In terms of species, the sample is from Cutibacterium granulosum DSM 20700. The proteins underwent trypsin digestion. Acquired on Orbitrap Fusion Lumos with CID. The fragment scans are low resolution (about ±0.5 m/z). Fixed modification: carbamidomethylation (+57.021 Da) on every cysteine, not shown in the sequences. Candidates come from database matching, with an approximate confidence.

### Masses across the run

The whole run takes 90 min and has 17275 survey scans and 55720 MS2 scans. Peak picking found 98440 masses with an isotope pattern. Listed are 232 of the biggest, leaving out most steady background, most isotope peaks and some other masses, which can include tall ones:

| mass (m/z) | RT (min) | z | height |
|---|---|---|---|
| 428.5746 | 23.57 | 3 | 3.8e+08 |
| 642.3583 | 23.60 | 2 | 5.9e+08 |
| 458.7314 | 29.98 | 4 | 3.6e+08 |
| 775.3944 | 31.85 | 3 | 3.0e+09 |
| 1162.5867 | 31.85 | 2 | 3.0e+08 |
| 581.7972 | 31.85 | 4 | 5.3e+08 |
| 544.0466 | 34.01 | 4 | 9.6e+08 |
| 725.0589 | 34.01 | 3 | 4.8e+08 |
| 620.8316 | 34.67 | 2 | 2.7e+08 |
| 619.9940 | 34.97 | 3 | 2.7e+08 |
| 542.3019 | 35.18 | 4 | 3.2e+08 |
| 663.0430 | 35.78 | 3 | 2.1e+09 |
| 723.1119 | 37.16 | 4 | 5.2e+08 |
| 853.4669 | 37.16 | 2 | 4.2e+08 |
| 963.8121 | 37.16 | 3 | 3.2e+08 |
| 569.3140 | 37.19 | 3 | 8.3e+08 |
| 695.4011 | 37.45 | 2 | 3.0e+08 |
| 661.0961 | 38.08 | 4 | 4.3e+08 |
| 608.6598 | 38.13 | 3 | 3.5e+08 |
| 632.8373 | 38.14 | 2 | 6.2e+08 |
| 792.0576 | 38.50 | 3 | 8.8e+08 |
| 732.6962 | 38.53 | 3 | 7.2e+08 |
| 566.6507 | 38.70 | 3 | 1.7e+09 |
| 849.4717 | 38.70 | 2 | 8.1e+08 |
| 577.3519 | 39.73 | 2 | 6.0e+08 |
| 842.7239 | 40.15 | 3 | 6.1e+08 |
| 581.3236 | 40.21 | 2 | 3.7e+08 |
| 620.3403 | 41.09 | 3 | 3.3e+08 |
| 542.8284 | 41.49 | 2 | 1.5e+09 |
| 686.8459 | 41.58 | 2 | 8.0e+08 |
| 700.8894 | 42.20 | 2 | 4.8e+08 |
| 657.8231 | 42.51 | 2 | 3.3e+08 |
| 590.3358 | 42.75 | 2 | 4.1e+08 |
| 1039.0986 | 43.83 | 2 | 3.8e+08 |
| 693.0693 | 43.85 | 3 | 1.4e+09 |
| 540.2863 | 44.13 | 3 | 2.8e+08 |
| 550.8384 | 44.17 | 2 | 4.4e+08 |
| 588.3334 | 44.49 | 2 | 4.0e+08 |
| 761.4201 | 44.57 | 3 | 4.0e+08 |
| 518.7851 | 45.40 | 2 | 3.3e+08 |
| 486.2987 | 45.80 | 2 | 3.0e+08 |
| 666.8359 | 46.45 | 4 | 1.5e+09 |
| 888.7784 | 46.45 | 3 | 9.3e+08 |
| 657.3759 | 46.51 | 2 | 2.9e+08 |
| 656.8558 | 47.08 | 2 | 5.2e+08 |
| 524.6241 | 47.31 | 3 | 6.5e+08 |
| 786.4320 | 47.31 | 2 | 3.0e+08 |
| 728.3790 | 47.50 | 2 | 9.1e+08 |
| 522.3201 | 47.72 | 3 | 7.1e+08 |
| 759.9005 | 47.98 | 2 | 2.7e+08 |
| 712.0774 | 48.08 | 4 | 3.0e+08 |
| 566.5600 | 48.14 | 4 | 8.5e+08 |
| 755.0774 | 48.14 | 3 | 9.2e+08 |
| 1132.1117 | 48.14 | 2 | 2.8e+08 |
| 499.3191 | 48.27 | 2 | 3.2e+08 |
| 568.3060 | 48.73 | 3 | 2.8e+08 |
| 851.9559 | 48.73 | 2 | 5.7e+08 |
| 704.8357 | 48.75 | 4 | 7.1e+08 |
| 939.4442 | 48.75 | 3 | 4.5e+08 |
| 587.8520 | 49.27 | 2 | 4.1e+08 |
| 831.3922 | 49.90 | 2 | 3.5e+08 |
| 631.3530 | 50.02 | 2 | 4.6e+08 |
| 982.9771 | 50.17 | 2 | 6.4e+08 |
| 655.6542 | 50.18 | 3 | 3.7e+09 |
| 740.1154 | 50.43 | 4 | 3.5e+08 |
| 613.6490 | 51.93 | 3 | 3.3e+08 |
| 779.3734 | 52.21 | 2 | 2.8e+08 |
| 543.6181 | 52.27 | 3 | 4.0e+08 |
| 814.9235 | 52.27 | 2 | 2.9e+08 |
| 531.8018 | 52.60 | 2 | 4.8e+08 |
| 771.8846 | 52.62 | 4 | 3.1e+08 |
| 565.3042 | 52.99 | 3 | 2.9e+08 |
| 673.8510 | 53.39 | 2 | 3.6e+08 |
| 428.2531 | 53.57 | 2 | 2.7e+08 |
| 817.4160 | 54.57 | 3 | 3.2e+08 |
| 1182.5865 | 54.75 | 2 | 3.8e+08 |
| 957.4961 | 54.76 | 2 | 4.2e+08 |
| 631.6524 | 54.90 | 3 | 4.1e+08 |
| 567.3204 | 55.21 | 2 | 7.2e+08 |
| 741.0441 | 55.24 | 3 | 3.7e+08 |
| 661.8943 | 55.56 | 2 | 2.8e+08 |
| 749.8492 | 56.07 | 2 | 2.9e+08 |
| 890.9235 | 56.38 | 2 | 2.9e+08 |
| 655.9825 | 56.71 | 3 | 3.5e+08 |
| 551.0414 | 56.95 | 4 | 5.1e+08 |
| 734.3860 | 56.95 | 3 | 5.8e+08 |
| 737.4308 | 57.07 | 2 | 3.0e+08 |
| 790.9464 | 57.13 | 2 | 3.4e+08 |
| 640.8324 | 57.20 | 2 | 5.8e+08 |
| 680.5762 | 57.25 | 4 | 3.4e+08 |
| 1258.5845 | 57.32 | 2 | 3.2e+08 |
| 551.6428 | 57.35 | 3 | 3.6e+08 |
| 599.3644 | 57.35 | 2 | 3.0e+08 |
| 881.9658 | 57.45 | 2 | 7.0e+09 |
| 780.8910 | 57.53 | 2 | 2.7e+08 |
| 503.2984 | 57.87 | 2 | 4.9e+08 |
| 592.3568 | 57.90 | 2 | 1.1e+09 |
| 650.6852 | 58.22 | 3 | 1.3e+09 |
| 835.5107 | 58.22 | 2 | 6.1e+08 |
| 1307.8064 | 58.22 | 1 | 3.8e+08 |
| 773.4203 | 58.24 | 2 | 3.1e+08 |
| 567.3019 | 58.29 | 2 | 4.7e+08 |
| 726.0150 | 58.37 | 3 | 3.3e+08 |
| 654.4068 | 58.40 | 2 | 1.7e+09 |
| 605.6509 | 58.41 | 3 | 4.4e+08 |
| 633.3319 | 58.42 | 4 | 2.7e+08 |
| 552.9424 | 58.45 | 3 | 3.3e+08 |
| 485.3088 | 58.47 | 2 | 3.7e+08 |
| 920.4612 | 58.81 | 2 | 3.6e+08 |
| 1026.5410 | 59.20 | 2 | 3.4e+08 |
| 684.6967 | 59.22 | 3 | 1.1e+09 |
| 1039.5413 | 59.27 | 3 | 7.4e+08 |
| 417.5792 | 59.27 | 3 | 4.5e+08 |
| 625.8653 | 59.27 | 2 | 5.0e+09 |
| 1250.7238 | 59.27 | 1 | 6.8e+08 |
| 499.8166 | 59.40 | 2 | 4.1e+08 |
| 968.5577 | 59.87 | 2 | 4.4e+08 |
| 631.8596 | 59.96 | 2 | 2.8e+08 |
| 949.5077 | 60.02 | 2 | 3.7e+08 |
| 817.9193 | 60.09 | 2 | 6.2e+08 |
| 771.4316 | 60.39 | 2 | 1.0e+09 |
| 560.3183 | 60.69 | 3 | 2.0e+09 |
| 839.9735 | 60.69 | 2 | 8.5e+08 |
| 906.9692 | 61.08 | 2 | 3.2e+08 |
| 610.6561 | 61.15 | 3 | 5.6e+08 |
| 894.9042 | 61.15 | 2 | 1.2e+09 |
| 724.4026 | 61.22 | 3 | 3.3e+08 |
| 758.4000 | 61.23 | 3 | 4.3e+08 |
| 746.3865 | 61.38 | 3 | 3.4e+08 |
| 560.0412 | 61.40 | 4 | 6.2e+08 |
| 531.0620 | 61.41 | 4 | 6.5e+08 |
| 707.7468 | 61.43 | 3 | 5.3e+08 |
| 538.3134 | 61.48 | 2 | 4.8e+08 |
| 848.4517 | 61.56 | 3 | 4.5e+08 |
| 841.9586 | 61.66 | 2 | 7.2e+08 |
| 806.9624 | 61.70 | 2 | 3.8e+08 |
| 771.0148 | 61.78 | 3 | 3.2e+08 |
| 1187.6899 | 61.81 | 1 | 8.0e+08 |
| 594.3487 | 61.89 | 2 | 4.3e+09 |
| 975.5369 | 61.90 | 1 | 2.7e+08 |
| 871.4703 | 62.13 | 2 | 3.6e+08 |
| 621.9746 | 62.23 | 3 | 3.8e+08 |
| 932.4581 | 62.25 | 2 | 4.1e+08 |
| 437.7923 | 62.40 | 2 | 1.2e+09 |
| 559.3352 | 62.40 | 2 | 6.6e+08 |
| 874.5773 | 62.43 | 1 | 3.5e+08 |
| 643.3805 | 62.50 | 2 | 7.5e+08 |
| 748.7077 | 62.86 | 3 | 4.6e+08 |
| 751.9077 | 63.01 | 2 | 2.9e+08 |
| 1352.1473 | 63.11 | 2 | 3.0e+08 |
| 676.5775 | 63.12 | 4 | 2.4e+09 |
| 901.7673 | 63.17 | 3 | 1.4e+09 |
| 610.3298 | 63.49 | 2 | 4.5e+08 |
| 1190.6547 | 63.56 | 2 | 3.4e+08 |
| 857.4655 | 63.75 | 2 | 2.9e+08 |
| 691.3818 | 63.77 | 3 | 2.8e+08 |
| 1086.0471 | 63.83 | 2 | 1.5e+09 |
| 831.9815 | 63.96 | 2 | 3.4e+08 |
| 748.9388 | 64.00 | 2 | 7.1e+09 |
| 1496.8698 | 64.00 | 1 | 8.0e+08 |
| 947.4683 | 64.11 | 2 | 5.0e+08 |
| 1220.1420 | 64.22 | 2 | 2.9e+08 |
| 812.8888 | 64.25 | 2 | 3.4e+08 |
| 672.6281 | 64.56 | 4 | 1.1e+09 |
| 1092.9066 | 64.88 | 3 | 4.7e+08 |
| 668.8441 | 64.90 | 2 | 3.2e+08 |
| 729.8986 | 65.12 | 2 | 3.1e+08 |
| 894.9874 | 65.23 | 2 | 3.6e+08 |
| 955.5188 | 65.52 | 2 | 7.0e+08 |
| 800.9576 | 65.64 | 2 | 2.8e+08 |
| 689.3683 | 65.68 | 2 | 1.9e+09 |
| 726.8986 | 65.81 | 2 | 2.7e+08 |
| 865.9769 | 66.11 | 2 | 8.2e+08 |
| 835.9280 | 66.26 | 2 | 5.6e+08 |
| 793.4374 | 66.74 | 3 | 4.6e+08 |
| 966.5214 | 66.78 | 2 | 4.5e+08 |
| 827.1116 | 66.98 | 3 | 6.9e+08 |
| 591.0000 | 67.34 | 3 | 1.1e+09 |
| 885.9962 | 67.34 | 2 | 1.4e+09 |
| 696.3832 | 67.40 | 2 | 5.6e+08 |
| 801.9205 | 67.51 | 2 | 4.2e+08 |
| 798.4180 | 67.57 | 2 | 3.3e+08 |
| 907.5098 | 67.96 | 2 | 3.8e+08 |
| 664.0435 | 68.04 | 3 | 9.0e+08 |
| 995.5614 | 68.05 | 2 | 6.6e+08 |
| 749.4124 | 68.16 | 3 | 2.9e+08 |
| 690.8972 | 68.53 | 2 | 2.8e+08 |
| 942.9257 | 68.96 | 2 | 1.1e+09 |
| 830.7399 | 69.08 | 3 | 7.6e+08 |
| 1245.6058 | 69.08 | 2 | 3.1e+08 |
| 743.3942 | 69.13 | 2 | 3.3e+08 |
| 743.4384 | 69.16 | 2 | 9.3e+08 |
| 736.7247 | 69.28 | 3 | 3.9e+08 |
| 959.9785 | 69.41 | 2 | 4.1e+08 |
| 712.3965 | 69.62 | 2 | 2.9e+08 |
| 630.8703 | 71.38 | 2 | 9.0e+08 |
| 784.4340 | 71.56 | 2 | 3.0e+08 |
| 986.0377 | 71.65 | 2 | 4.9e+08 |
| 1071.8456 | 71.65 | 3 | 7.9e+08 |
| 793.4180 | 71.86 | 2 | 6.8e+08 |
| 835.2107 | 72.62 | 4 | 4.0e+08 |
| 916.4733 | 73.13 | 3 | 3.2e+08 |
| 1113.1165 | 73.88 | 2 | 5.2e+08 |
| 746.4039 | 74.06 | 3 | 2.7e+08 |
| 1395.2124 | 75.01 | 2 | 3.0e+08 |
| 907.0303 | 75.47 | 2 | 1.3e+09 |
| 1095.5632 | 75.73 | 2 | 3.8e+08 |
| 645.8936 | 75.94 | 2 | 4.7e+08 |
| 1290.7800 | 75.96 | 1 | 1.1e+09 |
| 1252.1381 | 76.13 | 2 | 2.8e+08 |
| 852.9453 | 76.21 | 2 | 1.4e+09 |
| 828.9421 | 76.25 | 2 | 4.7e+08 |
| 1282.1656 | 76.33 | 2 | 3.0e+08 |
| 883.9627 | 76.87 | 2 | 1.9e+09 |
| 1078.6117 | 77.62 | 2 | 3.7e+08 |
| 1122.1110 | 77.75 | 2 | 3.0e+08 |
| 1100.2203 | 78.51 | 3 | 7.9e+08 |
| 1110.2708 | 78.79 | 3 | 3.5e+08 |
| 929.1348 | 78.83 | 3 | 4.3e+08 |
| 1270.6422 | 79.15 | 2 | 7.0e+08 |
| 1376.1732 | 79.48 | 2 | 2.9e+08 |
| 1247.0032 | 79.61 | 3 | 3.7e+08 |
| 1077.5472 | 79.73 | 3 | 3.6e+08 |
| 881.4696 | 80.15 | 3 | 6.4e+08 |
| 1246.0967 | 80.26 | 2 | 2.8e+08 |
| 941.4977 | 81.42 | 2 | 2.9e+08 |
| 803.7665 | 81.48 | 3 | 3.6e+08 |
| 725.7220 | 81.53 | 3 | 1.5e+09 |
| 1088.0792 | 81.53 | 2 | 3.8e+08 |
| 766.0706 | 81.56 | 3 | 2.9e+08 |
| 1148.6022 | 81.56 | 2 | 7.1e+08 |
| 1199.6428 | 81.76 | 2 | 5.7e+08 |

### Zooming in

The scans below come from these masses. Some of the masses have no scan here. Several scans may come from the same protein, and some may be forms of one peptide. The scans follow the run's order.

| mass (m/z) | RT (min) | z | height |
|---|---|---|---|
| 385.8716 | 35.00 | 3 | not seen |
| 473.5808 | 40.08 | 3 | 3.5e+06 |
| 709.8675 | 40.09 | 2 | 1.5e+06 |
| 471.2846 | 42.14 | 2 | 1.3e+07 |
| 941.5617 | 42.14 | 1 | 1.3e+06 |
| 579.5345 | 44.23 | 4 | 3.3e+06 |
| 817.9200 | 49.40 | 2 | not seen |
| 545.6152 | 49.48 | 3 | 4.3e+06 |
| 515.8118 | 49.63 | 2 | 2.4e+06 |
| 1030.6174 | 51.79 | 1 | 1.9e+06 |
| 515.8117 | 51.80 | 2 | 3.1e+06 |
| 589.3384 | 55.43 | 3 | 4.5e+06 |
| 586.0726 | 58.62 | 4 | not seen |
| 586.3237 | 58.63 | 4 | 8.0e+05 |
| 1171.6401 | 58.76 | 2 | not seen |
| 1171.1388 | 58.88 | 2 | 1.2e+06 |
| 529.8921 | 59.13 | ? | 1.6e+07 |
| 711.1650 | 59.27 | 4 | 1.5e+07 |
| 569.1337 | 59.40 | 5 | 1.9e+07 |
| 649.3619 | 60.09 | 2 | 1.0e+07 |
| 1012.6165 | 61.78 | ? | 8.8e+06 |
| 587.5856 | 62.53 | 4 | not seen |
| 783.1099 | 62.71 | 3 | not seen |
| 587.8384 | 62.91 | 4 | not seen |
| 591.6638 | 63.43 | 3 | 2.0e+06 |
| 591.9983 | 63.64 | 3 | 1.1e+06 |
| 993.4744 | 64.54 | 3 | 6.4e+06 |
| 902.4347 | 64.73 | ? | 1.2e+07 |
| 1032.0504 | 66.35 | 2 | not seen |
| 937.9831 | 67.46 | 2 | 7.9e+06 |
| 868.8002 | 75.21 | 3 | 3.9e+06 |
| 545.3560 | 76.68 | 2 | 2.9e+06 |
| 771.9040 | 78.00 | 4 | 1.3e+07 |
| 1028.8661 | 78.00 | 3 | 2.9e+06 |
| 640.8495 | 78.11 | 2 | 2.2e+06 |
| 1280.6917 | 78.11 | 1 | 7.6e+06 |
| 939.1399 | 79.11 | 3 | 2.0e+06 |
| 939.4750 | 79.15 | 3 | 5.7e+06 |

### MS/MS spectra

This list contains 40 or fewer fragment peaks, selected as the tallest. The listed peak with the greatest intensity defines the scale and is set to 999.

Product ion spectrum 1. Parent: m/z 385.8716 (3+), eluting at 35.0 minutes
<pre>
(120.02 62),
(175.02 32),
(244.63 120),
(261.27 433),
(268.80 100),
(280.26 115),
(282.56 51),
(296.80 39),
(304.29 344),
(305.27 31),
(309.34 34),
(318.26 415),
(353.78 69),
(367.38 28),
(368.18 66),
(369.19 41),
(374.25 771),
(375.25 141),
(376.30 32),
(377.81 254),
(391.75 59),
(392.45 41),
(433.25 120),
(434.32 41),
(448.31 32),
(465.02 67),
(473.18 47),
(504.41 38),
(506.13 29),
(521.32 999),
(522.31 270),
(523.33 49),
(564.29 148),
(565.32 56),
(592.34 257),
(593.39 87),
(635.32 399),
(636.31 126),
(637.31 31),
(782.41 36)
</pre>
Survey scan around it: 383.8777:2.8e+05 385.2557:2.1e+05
Best candidate: FREMAFLNK (near certain)
What each peak is:
mz,ion
261.27,y(2) or y(4)^2
282.56,b(4)^2
296.80,y(5)^2
304.29,b(2)
318.26,b(5)^2
374.25,y(3)
375.25,y(3)+i
391.75,b(6)^2
433.25,b(3)
434.32,b(3)+i
448.31,b(7)^2
521.32,y(4)
522.31,y(4)+i
564.29,b(4)
565.32,b(4)+i
592.34,y(5)
593.39,y(5)+i
635.32,b(5)
636.31,b(5)+i
782.41,b(6)

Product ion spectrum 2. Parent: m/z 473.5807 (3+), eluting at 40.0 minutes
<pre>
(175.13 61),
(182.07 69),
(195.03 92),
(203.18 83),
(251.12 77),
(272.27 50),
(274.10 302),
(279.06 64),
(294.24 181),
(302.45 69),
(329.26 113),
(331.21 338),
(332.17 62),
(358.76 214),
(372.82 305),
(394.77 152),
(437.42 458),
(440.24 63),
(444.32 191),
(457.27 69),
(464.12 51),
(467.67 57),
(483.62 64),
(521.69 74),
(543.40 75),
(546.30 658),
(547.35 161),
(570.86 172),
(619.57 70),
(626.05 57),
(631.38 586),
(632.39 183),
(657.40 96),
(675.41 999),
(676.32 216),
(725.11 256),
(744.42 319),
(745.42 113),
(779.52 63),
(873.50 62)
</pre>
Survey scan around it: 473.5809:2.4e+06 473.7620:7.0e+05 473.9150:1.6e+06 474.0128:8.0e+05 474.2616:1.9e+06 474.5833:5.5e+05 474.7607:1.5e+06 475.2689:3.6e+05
Best candidate: FMRPVIEAGHVY (near certain)
What each peak is:
mz,ion
182.07,y(1)
251.12,a(2)
274.10,y(5)^2
279.06,b(2)
329.26,y(6)-H2O^2
372.82,b(6)^2
394.77,y(7)^2
437.42,b(7)^2
444.32,y(8)^2
457.27,y(4)-H2O
467.67,precursor-H2O^3
546.30,y(5)
547.35,y(5)+i
570.86,y(10)^2
619.57,b(11)^2
631.38,b(5)
632.39,b(5)+i
657.40,y(6)-H2O
675.41,y(6)
676.32,y(6)+i
744.42,b(6)
745.42,b(6)+i
873.50,b(7)

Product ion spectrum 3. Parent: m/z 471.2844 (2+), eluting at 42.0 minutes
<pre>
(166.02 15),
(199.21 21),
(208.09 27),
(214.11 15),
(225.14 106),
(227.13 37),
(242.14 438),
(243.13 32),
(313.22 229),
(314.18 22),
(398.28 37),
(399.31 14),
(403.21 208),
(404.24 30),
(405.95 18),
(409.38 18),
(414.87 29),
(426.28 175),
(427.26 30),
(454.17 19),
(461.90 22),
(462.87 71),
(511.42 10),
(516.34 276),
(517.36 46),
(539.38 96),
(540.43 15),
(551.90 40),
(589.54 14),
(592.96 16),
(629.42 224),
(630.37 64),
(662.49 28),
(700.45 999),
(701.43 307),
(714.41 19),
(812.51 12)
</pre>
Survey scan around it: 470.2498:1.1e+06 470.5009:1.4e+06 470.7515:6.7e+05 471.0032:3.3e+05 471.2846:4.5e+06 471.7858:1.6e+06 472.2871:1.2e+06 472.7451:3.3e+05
Best candidate: IQAILPMR (near certain)
What each peak is:
mz,ion
225.14,b(2)-NH3
242.14,b(2)
313.22,b(3)
398.28,a(4)
403.21,y(3)
404.24,y(3)+i
414.87,y(7)^2
426.28,b(4)
427.26,b(4)+i
516.34,y(4)
517.36,y(4)+i
539.38,b(5)
540.43,b(5)+i
629.42,y(5)
630.37,y(5)+i
700.45,y(6)
701.43,y(6)+i

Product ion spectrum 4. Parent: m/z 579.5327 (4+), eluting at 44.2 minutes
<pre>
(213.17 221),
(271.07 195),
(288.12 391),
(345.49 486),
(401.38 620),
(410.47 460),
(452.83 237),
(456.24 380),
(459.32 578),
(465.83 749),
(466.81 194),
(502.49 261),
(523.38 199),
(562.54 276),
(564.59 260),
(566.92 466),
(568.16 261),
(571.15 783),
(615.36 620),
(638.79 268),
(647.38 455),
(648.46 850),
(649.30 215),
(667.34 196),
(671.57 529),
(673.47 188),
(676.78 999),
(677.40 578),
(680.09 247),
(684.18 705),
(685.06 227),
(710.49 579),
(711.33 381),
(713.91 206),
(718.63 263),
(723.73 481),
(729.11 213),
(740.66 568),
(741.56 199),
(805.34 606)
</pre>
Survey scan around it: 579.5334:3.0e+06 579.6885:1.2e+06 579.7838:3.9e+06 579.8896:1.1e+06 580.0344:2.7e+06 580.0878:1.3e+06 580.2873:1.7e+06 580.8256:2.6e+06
Best candidate: WTNAPHELAYSDEERDLLR (near certain)
What each peak is:
mz,ion
271.07,y(2)-NH3 or b(2)-NH3
288.12,y(2) or b(2)
401.38,y(3)
523.38,y(8)^2
566.92,y(9)^2
615.36,y(15)^3
638.79,y(16)^3
648.46,y(10)^2
676.78,y(17)^3 or b(17)^3
684.18,y(11)^2
710.49,y(18)^3
740.66,y(12)^2
805.34,y(13)^2

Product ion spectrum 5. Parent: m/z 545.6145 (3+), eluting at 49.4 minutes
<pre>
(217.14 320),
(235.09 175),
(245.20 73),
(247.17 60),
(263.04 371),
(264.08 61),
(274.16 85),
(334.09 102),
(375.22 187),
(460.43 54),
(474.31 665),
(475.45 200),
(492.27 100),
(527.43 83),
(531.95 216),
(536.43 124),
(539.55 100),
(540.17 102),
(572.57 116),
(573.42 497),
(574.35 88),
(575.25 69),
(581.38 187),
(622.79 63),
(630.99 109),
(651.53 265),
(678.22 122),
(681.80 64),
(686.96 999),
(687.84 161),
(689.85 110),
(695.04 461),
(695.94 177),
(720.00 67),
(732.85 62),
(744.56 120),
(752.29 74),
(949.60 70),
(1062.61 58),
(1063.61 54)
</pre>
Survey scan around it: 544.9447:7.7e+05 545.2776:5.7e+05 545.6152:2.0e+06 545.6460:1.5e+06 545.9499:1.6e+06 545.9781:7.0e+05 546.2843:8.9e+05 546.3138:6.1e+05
Best candidate: FDAGTYVALTHAVNR (very likely)
What each peak is:
mz,ion
235.09,a(2)
245.20,b(2)-H2O
263.04,b(2)
334.09,b(3)
474.31,b(5)-H2O
475.45,b(5)-H2O+i
492.27,b(5)
539.55,precursor-H2O^3
572.57,y(10)^2
622.79,y(11)^2
651.53,y(12)^2
686.96,y(13)^2
744.56,y(14)^2

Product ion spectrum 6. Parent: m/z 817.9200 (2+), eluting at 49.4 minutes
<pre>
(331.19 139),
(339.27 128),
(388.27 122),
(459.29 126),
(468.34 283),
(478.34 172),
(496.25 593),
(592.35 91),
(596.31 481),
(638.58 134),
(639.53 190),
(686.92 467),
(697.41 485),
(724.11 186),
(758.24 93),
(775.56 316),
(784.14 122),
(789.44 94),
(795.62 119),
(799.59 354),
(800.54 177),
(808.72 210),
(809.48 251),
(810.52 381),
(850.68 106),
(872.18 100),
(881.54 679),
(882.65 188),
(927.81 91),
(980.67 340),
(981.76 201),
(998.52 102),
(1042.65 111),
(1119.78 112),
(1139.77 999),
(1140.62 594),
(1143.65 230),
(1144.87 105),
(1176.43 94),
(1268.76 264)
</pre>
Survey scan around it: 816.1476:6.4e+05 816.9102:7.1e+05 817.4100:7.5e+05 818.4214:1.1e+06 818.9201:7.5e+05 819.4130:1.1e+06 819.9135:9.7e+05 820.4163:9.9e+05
Best candidate: FDAGTYVALTHAVNR (near certain)
What each peak is:
mz,ion
388.27,y(3)
459.29,y(4)
596.31,y(5)
686.92,y(13)^2
697.41,y(6)
810.52,y(7)
881.54,y(8)
882.65,y(8)+i
980.67,y(9)
981.76,y(9)+i
1143.65,y(10)

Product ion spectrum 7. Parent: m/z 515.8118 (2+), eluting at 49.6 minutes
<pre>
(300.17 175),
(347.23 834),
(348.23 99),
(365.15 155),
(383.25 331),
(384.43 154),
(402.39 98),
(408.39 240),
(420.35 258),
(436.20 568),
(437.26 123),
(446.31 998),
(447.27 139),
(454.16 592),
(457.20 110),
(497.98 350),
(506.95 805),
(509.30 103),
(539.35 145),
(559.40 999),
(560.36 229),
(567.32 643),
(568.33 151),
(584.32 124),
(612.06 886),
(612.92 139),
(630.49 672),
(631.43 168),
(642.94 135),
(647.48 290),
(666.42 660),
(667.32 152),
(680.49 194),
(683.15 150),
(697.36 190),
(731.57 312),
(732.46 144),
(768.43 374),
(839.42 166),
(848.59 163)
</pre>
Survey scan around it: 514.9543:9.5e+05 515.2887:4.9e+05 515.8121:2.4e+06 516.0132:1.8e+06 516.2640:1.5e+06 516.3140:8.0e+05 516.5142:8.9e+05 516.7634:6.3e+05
Best candidate: EGLTAIVSIK (near certain)
What each peak is:
mz,ion
300.17,b(3)
347.23,y(3)
383.25,b(4)-H2O
446.31,y(4)
447.27,y(4)+i
506.95,precursor-H2O^2
559.40,y(5)
560.36,y(5)+i
567.32,b(6)-H2O
568.33,b(6)-H2O+i
630.49,y(6)
631.43,y(6)+i
666.42,b(7)-H2O
667.32,b(7)-H2O+i
731.57,y(7)
732.46,y(7)+i

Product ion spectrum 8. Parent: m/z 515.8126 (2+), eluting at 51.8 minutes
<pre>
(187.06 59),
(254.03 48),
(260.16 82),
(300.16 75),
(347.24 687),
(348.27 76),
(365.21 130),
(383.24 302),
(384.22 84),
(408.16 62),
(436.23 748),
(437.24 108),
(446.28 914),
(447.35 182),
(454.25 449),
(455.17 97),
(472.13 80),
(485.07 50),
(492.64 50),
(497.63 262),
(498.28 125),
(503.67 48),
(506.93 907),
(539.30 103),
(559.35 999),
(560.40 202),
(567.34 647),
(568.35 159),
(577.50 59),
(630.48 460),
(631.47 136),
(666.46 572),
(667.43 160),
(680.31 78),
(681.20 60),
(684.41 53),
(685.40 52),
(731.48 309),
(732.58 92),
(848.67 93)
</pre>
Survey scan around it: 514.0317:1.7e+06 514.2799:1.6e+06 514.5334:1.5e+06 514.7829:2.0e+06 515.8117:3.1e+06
The same precursor as scan 7, but 2 min later. Recurring here: that scan's b(3), y(3), y(4), y(5), y(6) and y(7).
Best candidate: EGLTAIVSIK (near certain)
What each peak is:
mz,ion
187.06,b(2)
260.16,y(2)
300.16,b(3)
347.24,y(3)
383.24,b(4)-H2O
384.22,b(4)-H2O+i
446.28,y(4)
447.35,y(4)+i
454.25,b(5)-H2O
455.17,b(5)-H2O+i
472.13,b(5)
506.93,precursor-H2O^2
559.35,y(5)
560.40,y(5)+i
567.34,b(6)-H2O
568.35,b(6)-H2O+i
630.48,y(6)
631.47,y(6)+i
666.46,b(7)-H2O
667.43,b(7)-H2O+i
684.41,b(7)
731.48,y(7)
732.58,y(7)+i

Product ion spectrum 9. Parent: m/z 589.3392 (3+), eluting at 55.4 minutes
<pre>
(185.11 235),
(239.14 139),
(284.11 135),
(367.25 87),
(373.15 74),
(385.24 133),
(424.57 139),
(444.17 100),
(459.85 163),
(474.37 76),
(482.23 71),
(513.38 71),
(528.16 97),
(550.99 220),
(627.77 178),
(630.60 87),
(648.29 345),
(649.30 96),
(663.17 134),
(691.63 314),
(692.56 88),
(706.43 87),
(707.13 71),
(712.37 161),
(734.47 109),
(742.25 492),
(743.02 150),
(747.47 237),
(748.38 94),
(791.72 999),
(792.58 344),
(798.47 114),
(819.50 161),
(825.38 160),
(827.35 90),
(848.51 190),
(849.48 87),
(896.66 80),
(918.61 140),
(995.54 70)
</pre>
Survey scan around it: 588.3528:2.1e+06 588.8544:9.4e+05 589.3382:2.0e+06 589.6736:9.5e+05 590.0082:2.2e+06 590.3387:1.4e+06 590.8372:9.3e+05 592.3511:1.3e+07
Best candidate: VLLHSGVIVTVDTIGDK (very likely)
What each peak is:
mz,ion
185.11,a(2)
424.57,y(8)^2
459.85,b(9)^2
474.37,y(9)^2
648.29,y(6)
649.30,y(6)+i
706.43,b(7)
747.47,y(7)
748.38,y(7)+i
819.50,b(8)
848.51,y(8)
849.48,y(8)+i
918.61,b(9)

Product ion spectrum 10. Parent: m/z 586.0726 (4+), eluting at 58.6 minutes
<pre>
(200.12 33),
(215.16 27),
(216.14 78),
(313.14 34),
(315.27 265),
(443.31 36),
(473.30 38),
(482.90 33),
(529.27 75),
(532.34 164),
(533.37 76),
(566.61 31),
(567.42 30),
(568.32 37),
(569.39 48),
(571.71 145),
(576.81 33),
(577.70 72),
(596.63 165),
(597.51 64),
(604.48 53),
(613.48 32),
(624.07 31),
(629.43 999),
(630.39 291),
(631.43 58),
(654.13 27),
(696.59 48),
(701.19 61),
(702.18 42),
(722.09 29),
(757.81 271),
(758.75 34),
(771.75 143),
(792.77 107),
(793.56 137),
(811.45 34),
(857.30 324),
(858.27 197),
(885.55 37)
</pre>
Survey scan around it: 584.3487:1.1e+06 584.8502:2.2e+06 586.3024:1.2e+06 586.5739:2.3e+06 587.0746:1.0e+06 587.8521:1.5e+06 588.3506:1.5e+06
Best candidate: FMRPVIEAGHVYLAQPPLFR (very likely)
What each peak is:
mz,ion
315.27,y(5)^2
532.34,y(4) or b(4)
613.48,b(5)-H2O
629.43,y(5)
630.39,y(5)+i
757.81,b(13)^2
792.77,b(14)^2
857.30,b(15)^2

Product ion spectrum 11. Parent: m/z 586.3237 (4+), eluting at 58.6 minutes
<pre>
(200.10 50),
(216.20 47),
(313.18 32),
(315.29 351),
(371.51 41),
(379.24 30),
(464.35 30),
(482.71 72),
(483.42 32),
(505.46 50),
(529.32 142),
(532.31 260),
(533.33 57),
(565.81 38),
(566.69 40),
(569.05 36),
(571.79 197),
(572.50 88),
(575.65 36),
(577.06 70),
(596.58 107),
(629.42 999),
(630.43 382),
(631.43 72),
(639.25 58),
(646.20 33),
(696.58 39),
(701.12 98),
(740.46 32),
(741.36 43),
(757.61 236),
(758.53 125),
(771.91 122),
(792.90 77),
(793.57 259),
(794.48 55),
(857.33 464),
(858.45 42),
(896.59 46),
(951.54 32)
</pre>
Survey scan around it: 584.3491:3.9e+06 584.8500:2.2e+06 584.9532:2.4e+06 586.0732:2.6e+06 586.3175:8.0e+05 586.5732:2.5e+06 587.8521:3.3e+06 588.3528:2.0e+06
Best candidate: FMRPVIEAGHVYLAQPPLFR isolated at M+1 (very likely)
What each peak is:
mz,ion
315.29,y(5)^2
379.24,y(6)^2
529.32,b(14)^3
532.31,y(4) or b(4)
571.79,b(15)^3
629.42,y(5)
630.43,y(5)+i
701.12,b(12)^2
740.46,y(6)-NH3
757.61,b(13)^2 or y(6)
792.90,b(14)^2
857.33,b(15)^2

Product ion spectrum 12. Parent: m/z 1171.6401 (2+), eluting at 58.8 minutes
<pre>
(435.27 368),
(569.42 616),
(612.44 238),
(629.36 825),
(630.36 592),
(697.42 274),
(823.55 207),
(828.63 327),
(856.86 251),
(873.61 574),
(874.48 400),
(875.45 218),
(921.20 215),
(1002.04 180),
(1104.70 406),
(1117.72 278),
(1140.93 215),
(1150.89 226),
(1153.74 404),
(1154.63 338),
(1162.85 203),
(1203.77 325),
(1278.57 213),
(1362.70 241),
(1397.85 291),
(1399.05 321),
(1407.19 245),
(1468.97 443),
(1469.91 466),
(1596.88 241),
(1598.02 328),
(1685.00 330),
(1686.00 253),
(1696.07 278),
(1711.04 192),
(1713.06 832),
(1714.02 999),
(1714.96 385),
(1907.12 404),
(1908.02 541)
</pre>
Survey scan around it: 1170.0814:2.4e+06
Best candidate: FMRPVIEAGHVYLAQPPLFR isolated at M+1 (near certain)
What each peak is:
mz,ion
435.27,y(3) or b(3)
612.44,y(5)-NH3
629.36,y(5)
828.63,y(7)
873.61,b(7)
874.48,b(7)+i
1104.70,y(9)
1203.77,y(10)
1397.85,y(12)
1468.97,y(13)
1469.91,y(13)+i
1598.02,y(14)
1696.07,b(15)-NH3
1711.04,y(15)
1713.06,b(15)
1714.02,b(15)+i
1907.12,y(17)
1908.02,y(17)+i

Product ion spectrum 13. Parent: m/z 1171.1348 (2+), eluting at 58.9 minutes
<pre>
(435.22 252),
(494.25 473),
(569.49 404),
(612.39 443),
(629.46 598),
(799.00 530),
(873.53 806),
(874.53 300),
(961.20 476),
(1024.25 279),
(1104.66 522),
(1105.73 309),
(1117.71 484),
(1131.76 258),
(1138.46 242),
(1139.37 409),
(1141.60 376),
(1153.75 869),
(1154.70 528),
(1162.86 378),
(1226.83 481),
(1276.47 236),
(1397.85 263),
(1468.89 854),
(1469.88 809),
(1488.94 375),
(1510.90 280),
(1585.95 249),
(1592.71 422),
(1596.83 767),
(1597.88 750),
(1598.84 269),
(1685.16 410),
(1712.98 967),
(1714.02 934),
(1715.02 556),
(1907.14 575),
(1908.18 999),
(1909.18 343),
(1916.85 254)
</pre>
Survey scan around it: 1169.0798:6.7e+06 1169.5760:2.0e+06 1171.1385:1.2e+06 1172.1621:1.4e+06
Compared with scan 2, the neutral mass is about 922.53 Da heavier. Shared peaks include that scan's b(7). Moved by the same mass: that scan's y(1) to 1104.66 (y(9) here), y(5) to 1468.89 (y(13) here), y(6) to 1597.88 (y(14) here).
Best candidate: FMRPVIEAGHVYLAQPPLFR (very likely)
What each peak is:
mz,ion
435.22,b(3) or y(3)
612.39,y(5)-NH3
629.46,y(5)
873.53,b(7)
874.53,b(7)+i
1104.66,y(9)
1105.73,y(9)+i
1138.46,b(10)
1397.85,y(12)
1468.89,y(13)
1469.88,y(13)+i
1597.88,y(14)
1598.84,y(14)+i
1712.98,b(15)
1714.02,b(15)+i
1907.14,y(17)

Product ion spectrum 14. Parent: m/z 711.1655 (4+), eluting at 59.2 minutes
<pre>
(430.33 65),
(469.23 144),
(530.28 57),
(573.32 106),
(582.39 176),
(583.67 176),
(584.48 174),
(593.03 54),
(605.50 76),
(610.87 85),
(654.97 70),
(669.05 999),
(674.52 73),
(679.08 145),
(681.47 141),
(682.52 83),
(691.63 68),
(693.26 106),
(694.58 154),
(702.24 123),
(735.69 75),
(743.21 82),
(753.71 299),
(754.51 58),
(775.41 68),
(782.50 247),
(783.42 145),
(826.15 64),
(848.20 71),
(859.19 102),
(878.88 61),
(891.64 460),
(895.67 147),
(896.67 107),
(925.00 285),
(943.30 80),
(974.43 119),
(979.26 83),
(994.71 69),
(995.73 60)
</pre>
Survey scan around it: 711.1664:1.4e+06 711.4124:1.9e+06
Best candidate: GIPVKEHPVEHIPTVTLVLTVLHAGGK (near certain)
What each peak is:
mz,ion
469.23,y(5)
582.39,y(6)
669.05,b(12)^2
681.47,y(7)
694.58,y(20)^3
753.71,y(15)^2
782.50,y(8)
783.42,y(8)+i
859.19,b(16)-H2O^2 or y(24)^3
891.64,y(25)^3
895.67,y(9)
896.67,y(9)+i
925.00,b(17)^2
943.30,y(18)^2
974.43,b(18)^2
994.71,y(10)

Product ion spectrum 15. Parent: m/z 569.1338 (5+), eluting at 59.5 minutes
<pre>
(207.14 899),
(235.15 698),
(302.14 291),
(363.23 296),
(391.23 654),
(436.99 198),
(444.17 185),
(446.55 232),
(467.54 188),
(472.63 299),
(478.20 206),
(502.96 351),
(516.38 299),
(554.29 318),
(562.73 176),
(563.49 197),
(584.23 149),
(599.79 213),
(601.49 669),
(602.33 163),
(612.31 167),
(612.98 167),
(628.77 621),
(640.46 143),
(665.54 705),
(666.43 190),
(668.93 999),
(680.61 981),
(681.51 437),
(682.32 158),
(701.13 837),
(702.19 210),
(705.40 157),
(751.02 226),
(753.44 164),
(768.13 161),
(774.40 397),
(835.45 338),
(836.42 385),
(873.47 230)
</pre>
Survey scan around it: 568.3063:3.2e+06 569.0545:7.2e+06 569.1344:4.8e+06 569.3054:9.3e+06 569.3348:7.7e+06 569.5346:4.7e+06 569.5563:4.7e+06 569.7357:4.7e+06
Best candidate: GIPVKEHPVEHIPTVTLVLTVLHAGGK (very likely)
What each peak is:
mz,ion
235.15,y(5)^2
436.99,y(13)^3
502.96,y(15)^3
612.31,b(11)^2
668.93,b(12)^2
705.40,y(14)^2
753.44,y(15)^2
768.13,b(14)^2

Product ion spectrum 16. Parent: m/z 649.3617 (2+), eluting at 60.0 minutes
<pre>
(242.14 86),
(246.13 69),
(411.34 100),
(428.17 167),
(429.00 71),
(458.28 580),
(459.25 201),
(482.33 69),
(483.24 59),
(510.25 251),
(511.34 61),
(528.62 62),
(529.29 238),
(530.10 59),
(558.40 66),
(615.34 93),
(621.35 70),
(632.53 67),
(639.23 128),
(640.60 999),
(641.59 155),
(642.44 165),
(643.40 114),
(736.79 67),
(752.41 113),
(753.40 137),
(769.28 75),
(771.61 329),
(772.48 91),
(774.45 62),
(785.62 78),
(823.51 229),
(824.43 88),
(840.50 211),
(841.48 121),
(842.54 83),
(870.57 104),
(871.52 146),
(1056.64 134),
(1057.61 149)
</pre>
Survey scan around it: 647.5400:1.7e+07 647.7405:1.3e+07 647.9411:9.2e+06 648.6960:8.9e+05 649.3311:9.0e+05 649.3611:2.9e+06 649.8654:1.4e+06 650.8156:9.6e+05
Best candidate: QLWVELAPDVK (near certain)
What each peak is:
mz,ion
242.14,b(2)
246.13,y(2)
411.34,b(3)-NH3
428.17,b(3)
458.28,y(4)
459.25,y(4)+i
510.25,b(4)-NH3
529.29,y(5)
530.10,y(5)+i
640.60,precursor-H2O^2
642.44,y(6)
752.41,b(6)-NH3
753.40,y(7)-H2O
771.61,y(7)
772.48,y(7)+i
823.51,b(7)-NH3
824.43,b(7)-NH3+i
840.50,b(7)
841.48,b(7)+i
870.57,y(8)
1056.64,y(9)

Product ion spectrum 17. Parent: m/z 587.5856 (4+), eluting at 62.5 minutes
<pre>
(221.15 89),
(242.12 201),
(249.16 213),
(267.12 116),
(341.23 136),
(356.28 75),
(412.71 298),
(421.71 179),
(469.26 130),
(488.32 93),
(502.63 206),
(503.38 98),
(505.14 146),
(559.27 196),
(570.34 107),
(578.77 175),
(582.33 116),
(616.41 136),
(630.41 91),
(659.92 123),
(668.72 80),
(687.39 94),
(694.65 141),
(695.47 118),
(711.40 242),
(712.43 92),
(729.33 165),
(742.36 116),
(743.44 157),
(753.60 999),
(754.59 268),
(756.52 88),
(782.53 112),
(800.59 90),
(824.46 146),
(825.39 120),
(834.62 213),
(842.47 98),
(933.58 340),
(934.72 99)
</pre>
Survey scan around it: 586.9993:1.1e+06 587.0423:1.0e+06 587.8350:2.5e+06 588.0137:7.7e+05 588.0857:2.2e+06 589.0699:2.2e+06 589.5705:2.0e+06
Compared with scan 14, the neutral mass is about 494.32 Da lighter. Shared peaks include scan 14's y(5), y(6), y(8), y(15)^2 and y(20)^3. Shifted by that mass, divided by the ion's charge: that scan's b(12)^2 to 421.71 (b(7)^2 here).
Best candidate: EHPVEHIPTVTLVLTVLHAGGK (very likely)
What each peak is:
mz,ion
249.16,b(2)-H2O
267.12,b(2)
341.23,y(7)^2
356.28,b(6)-H2O^2
421.71,b(7)^2
469.26,y(5)
570.34,b(10)^2
582.33,y(6)
694.65,y(20)^3
711.40,b(6)-H2O
712.43,b(6)-H2O+i
729.33,b(6)
753.60,y(15)^2
782.53,y(8)
824.46,b(7)-H2O
842.47,b(7)

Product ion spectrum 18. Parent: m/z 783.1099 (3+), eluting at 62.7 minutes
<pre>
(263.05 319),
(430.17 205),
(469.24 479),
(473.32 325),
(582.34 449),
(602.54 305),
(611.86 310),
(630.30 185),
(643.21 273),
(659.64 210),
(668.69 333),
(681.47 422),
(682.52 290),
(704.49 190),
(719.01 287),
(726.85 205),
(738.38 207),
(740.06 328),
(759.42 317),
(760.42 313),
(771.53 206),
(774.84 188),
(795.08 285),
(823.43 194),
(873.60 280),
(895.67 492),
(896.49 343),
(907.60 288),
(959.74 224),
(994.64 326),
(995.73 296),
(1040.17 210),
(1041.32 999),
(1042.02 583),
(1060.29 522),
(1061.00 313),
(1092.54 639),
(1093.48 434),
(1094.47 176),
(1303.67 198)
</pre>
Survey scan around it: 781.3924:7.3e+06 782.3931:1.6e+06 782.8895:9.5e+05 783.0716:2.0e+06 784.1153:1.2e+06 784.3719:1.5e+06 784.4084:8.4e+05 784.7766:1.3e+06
Compared with scan 14, the neutral mass is about 494.33 Da lighter. The peaks in common include that scan's y(5), y(6), y(7), y(9) and y(10). Moved by the same mass, divided by the ion's charge: that scan's b(18)^2 to 726.85 (b(13)^2 here).
Best candidate: EHPVEHIPTVTLVLTVLHAGGK (very likely)
What each peak is:
mz,ion
469.24,y(5)
582.34,y(6)
611.86,b(11)-H2O^2
681.47,y(7)
726.85,b(13)^2
895.67,y(9)
896.49,y(9)+i
994.64,y(10)
1041.32,y(20)^2

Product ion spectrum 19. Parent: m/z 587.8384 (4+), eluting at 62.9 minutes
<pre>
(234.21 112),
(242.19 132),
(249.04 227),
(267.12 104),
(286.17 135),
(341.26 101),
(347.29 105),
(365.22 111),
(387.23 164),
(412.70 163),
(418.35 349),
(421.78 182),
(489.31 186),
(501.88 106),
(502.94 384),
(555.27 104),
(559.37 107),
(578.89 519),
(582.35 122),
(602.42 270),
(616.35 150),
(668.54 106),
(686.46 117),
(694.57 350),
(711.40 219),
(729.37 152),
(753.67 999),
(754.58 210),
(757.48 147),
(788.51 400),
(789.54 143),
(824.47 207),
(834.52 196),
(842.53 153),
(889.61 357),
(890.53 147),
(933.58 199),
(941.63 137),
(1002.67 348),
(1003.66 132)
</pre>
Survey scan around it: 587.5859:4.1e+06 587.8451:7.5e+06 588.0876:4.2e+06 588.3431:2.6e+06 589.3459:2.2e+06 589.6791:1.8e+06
Best candidate: EHPVEHIPTVTLVLTVLHAGGK isolated at M+1 (very likely)
What each peak is:
mz,ion
249.04,b(2)-H2O
267.12,b(2)
341.26,y(7)^2
365.22,b(6)^2
421.78,b(7)^2
502.94,y(15)^3
582.35,y(6)
668.54,b(12)-H2O^2
694.57,y(20)^3
711.40,b(6)-H2O
729.37,b(6)
753.67,y(15)^2
824.47,b(7)-H2O
842.53,b(7)

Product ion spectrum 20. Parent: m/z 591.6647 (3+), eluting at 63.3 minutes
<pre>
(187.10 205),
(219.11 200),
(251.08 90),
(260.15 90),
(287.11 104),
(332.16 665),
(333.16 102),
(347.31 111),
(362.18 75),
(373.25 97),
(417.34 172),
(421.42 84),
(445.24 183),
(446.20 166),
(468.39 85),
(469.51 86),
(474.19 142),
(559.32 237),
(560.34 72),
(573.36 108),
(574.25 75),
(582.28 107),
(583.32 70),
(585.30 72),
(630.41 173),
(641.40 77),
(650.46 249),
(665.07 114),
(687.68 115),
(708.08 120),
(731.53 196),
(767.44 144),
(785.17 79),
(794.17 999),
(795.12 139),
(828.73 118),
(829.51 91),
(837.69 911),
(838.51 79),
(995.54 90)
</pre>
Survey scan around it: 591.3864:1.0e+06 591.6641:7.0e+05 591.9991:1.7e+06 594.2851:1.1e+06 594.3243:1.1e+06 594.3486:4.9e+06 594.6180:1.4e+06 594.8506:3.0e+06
Against scan 8, the neutral mass is about 742.36 Da heavier. Shared peaks include that scan's y(2), y(3), y(5), y(6) and y(7).
Best candidate: VSGDDIREGLTAIVSIK (near certain)
What each peak is:
mz,ion
187.10,b(2)
260.15,y(2)
347.31,y(3)
474.19,b(5)
559.32,y(5)
560.34,y(5)+i
630.41,y(6)
641.40,y(12)-H2O^2
650.46,y(12)^2
708.08,y(13)^2
731.53,y(7)
785.17,y(15)-H2O^2
794.17,y(15)^2
837.69,y(16)^2

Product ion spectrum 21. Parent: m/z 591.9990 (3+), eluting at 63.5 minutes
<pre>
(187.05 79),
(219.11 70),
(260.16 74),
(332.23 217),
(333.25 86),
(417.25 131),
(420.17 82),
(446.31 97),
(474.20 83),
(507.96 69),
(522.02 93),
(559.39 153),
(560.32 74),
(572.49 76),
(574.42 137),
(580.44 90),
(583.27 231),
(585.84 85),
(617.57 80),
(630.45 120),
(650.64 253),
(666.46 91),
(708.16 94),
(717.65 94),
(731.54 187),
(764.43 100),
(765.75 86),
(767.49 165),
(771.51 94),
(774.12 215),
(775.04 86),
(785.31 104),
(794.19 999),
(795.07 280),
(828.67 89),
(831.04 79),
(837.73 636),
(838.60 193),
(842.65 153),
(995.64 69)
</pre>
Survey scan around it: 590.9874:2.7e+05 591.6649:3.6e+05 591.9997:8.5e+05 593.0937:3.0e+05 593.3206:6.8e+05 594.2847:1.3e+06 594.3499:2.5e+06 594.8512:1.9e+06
Best candidate: VSGDDIREGLTAIVSIK isolated at M+1 (near certain)
What each peak is:
mz,ion
187.05,b(2)
260.16,y(2)
446.31,y(4)
474.20,b(5)
522.02,b(10)^2
559.39,y(5)
560.32,y(5)+i
572.49,b(11)^2
585.84,precursor-H2O^3
630.45,y(6)
650.64,y(12)^2
708.16,y(13)^2
731.54,y(7)
765.75,y(14)^2
794.19,y(15)^2
828.67,y(16)-H2O^2
837.73,y(16)^2

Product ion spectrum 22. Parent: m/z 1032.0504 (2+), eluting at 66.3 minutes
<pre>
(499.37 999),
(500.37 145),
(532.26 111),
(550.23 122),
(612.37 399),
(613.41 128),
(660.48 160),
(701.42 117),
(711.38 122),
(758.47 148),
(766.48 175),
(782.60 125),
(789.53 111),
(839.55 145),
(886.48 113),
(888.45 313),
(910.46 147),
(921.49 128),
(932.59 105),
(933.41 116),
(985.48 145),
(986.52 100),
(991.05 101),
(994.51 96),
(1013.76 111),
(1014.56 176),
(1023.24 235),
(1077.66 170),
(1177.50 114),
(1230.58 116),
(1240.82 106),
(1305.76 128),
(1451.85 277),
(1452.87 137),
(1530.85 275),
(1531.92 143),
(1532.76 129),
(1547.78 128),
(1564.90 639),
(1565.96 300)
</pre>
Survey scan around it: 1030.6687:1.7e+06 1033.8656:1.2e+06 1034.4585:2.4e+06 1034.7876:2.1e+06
Best candidate: YVQLGDFTTQAGAVIPQVR (very likely)
What each peak is:
mz,ion
499.37,y(4)
500.37,y(4)+i
612.37,y(5)
613.41,y(5)+i
711.38,y(6)
782.60,y(7)
839.55,y(8)
910.46,y(9)
1023.24,precursor-H2O^2
1240.82,y(12)
1451.85,b(14)
1452.87,b(14)+i
1547.78,b(15)-NH3
1564.90,b(15)
1565.96,b(15)+i

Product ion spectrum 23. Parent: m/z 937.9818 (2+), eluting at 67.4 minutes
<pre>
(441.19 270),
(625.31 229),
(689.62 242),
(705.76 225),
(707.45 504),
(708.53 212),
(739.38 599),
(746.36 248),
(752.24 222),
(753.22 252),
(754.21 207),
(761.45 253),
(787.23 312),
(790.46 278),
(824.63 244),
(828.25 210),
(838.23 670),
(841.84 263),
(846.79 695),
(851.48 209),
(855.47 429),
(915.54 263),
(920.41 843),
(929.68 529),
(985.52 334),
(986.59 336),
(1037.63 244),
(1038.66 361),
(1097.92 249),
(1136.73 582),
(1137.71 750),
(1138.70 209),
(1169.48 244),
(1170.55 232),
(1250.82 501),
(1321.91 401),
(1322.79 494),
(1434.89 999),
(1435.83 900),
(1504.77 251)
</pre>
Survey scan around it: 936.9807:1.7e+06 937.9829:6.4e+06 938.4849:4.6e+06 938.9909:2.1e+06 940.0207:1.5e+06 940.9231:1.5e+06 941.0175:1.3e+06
Best candidate: VSGGLHGVGSSVVNALSSTF (very likely)
What each peak is:
mz,ion
441.19,y(4)
625.31,y(6)
689.62,b(8)-H2O
707.45,b(8)
708.53,b(8)+i
739.38,y(7)
746.36,b(9)-H2O
761.45,b(17)^2
838.23,y(8)
851.48,b(10)
855.47,b(19)^2
1037.63,b(12)
1136.73,b(13)
1250.82,b(14)
1321.91,b(15)
1434.89,b(16)
1435.83,b(16)+i
1504.77,b(17)-NH3

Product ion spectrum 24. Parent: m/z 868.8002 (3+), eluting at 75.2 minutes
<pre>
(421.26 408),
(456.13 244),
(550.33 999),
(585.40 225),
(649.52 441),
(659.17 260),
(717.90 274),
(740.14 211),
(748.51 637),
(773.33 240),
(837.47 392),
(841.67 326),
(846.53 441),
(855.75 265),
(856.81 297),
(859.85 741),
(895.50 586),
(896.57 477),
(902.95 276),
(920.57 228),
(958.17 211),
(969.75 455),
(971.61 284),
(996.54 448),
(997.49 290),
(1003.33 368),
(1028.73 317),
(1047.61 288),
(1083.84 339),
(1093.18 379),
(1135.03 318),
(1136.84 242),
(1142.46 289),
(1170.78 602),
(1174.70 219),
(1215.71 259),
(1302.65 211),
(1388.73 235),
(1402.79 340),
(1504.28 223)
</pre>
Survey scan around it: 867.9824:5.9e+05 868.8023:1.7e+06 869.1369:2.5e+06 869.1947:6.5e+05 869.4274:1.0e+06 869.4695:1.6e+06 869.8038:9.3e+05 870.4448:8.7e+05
Against scan 23, this peptide measures about 729.43 Da heavier. The peaks in common include scan 23's b(13) and b(19)^2. Shifted by that mass: scan 23's y(4) to 1170.78 (y(10) here).
Best candidate: VSGGLHGVGSSVVNALSSTFVVEVFR (very likely)
What each peak is:
mz,ion
421.26,y(3)
550.33,y(4)
649.52,y(5)
717.90,b(16)^2
748.51,y(6)
846.53,b(19)-H2O^2
855.75,b(19)^2
895.50,y(7)
969.75,b(21)-H2O^2
996.54,y(8)
997.49,y(8)+i
1083.84,y(9) or b(23)-H2O^2
1136.84,b(13)
1142.46,b(24)^2
1170.78,y(10)
1215.71,b(25)^2

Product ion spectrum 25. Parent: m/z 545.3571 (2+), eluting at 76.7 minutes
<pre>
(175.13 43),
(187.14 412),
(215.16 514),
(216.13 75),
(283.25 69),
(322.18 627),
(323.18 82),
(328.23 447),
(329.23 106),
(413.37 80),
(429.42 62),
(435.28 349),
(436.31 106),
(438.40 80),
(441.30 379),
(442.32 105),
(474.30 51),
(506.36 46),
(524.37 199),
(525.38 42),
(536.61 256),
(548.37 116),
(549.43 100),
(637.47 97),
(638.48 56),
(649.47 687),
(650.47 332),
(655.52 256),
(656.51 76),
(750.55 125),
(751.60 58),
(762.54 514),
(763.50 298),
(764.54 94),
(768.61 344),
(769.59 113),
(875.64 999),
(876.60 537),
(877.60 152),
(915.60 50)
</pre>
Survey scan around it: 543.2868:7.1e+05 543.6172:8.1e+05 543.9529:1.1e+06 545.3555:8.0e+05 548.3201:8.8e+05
Best candidate: TLLLTLLFR (near certain)
What each peak is:
mz,ion
175.13,y(1)
187.14,a(2)
215.16,b(2)
322.18,y(2)
328.23,b(3)
413.37,a(4)
429.42,y(7)-H2O^2
435.28,y(3)
436.31,y(3)+i
438.40,y(7)^2
441.30,b(4)
442.32,b(4)+i
524.37,b(5)-H2O
536.61,precursor-H2O^2
548.37,y(4)
637.47,b(6)-H2O
649.47,y(5)
650.47,y(5)+i
655.52,b(6)
656.51,b(6)+i
750.55,b(7)-H2O
751.60,b(7)-H2O+i
762.54,y(6)
763.50,y(6)+i
768.61,b(7)
769.59,b(7)+i
875.64,y(7)
876.60,y(7)+i
915.60,b(8)

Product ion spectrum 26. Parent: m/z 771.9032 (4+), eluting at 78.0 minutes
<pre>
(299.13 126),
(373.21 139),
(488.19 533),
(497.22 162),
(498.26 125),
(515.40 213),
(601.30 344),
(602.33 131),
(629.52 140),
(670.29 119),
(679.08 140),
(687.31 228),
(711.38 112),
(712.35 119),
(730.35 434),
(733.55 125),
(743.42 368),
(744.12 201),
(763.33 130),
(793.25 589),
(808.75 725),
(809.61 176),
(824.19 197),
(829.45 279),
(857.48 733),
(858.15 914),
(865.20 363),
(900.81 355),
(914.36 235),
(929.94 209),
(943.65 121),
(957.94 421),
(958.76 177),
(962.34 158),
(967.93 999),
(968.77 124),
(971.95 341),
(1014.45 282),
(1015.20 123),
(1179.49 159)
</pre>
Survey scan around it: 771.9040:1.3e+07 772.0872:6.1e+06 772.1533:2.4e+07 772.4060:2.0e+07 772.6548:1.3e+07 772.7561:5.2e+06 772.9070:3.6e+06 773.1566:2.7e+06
Best candidate: ALNSETIESIINALGTGVHEEFDLDKLR (very likely)
What each peak is:
mz,ion
299.13,b(3)
497.22,b(5)-H2O
515.40,b(5)
679.08,b(13)^2
711.38,b(7)-H2O
712.35,b(7)-NH3
743.42,y(20)^3
808.75,y(14)^2
857.48,y(23)^3
865.20,y(15)^2
900.81,y(16)^2 or y(24)^3
957.94,y(17)^2
967.93,y(26)^3
1014.45,y(18)^2

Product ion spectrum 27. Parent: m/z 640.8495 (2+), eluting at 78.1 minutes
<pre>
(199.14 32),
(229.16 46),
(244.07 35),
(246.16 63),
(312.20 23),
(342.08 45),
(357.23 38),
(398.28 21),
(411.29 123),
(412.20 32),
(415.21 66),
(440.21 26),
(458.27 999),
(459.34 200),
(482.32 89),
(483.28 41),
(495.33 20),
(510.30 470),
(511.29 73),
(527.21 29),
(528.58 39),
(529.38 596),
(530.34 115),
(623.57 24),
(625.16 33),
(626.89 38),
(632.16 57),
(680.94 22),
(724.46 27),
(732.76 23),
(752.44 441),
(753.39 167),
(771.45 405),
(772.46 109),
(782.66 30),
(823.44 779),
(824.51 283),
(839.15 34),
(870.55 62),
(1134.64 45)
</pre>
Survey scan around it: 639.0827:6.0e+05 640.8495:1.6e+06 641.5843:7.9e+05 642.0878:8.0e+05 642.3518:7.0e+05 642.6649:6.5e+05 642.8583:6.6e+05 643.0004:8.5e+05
Relative to scan 16, the neutral mass is about 17.02 Da lighter. Shared peaks include scan 16's y(2), y(4), y(5), y(7) and y(8). Shifted by that mass: scan 16's b(3) to 411.29, b(7) to 823.44.
Best candidate: [Gln->pyro-Glu]-QLWVELAPDVK (near certain)
What each peak is:
mz,ion
229.16,y(2)-NH3
246.16,y(2)
411.29,b(3)
412.20,b(3)+i
440.21,y(4)-H2O
458.27,y(4)
459.34,y(4)+i
482.32,a(4)
510.30,b(4)
529.38,y(5)
530.34,y(5)+i
724.46,a(6)
752.44,b(6)
753.39,b(6)+i
771.45,y(7)
772.46,y(7)+i
823.44,b(7)
824.51,b(7)+i
870.55,y(8)
1134.64,b(10)

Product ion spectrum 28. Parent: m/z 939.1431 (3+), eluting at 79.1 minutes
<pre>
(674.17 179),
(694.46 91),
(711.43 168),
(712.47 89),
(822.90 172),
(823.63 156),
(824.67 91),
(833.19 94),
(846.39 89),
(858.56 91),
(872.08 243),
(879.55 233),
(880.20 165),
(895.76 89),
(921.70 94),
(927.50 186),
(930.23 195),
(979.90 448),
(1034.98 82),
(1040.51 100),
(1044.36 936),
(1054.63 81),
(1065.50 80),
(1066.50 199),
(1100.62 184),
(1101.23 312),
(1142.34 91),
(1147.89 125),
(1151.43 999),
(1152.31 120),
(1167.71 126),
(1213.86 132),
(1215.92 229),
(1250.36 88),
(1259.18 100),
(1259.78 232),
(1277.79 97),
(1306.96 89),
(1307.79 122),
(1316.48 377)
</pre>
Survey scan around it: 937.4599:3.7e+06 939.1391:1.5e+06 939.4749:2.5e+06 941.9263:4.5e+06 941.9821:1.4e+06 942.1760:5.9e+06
Best candidate: ALNSETIESIINALGTGVHEEFDLDK (very likely)
What each peak is:
mz,ion
711.43,b(7)-H2O
712.47,b(7)-H2O+i
822.90,y(15)^2
858.56,b(8)
879.55,y(16)^2
979.90,y(18)^2
1040.51,b(10)-H2O
1044.36,y(19)^2
1100.62,y(20)^2
1151.43,y(21)^2
1215.92,y(22)^2
1259.18,y(23)^2
1277.79,b(24)^2
1316.48,y(24)^2

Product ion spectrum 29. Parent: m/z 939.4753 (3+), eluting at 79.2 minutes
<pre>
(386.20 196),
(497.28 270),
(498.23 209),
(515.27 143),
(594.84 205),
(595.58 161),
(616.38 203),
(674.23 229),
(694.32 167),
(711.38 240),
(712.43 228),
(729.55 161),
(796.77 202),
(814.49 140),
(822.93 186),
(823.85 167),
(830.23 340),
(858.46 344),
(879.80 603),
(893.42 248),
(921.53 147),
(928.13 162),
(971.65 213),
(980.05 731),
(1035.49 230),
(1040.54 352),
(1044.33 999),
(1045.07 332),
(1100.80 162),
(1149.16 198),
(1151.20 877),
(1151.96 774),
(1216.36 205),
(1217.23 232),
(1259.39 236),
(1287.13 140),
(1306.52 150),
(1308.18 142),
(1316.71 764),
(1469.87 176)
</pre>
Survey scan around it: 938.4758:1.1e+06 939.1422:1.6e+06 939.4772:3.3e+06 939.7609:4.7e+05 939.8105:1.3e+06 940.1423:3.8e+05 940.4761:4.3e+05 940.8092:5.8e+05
Best candidate: ALNSETIESIINALGTGVHEEFDLDK isolated at M+1 (toss-up) or ALNSETIESIIN[Deamidated]ALGTGVHEEFDLDK (long shot)
Deamidation and a 13C precursor both add about 1 Da.
What each peak is (best match):
mz,ion
386.20,b(4)
497.28,b(5)-H2O
515.27,b(5)
594.84,y(10)^2
616.38,b(6)
711.38,b(7)-H2O
729.55,b(7)
822.93,y(15)^2
858.46,b(8)
879.80,y(16)^2
1040.54,b(10)-H2O
1044.33,y(19)^2
1100.80,y(20)^2
1151.20,y(21)^2
1259.39,y(23)^2
1469.87,b(14)

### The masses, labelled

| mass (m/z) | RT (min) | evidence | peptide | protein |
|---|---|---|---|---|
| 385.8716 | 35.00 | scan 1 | FREMAFLNK | gyrB |
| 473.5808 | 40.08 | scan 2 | FMRPVIEAGHVY | gyrB |
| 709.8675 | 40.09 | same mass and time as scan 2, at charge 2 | FMRPVIEAGHVY | gyrB |
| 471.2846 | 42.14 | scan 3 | IQAILPMR | gyrB |
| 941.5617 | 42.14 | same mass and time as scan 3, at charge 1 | IQAILPMR | gyrB |
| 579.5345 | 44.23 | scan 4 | WTNAPHELAYSDEERDLLR | gyrB |
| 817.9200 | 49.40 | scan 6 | FDAGTYVALTHAVNR | metX |
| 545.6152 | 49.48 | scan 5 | FDAGTYVALTHAVNR | metX |
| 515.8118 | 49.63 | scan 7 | EGLTAIVSIK | gyrB |
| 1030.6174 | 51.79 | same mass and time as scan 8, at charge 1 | EGLTAIVSIK | gyrB |
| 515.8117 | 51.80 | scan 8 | EGLTAIVSIK | gyrB |
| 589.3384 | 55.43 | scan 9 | VLLHSGVIVTVDTIGDK | Translocase subunit (U1F2C9) |
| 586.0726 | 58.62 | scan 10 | FMRPVIEAGHVYLAQPPLFR | gyrB |
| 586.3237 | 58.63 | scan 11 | FMRPVIEAGHVYLAQPPLFR isolated at M+1 | gyrB |
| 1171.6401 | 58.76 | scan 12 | FMRPVIEAGHVYLAQPPLFR isolated at M+1 | gyrB |
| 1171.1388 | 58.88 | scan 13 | FMRPVIEAGHVYLAQPPLFR | gyrB |
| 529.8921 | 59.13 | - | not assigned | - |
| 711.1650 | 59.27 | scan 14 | GIPVKEHPVEHIPTVTLVLTVLHAGGK | gyrB |
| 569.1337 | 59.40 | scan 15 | GIPVKEHPVEHIPTVTLVLTVLHAGGK | gyrB |
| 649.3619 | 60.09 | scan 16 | QLWVELAPDVK | Translocase subunit (U1F2C9) |
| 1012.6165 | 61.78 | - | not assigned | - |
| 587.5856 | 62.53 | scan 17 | EHPVEHIPTVTLVLTVLHAGGK | gyrB |
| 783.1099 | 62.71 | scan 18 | EHPVEHIPTVTLVLTVLHAGGK | gyrB |
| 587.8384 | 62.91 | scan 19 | EHPVEHIPTVTLVLTVLHAGGK isolated at M+1 | gyrB |
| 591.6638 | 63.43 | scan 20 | VSGDDIREGLTAIVSIK | gyrB |
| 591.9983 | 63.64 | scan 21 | VSGDDIREGLTAIVSIK isolated at M+1 | gyrB |
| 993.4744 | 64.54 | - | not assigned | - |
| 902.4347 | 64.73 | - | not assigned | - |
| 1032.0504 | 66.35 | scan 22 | YVQLGDFTTQAGAVIPQVR | metX |
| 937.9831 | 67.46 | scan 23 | VSGGLHGVGSSVVNALSSTF | gyrB |
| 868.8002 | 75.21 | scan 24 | VSGGLHGVGSSVVNALSSTFVVEVFR | gyrB |
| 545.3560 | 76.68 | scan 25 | TLLLTLLFR | gyrB |
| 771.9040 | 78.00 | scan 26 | ALNSETIESIINALGTGVHEEFDLDKLR | gyrB |
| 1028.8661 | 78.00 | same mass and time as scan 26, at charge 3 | ALNSETIESIINALGTGVHEEFDLDKLR | gyrB |
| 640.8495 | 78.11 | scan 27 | [Gln->pyro-Glu]-QLWVELAPDVK | Translocase subunit (U1F2C9) |
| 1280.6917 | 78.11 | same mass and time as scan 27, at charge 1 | [Gln->pyro-Glu]-QLWVELAPDVK | Translocase subunit (U1F2C9) |
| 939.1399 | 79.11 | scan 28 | ALNSETIESIINALGTGVHEEFDLDK | gyrB |
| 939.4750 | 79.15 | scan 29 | ALNSETIESIINALGTGVHEEFDLDK isolated at M+1 (uncertain) | gyrB |

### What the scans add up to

- Scans 1, 2, 3, 4, 7, 8, 10, 11, 12, 13, 14, 15, 17, 18, 19, 20, 21, 23, 24, 25, 26, 28 and 29: 14 peptides of DNA gyrase subunit B (gyrB, A0A9X5R029). These scans cover residues 114-140, 148-173, 227-235, 356-372, 487-494, 508-535, 554-582 and 585-603 of its 687 residues.
- Scans 5, 6 and 22: 2 peptides of Homoserine O-acetyltransferase (metX, U1FEN6). These scans cover residues 3-21 and 254-268 of its 400 residues.
- Scans 9, 16 and 27: 2 peptides of Translocase subunit (H641_01693, U1F2C9). These scans cover residues 54-81 of its 170 residues.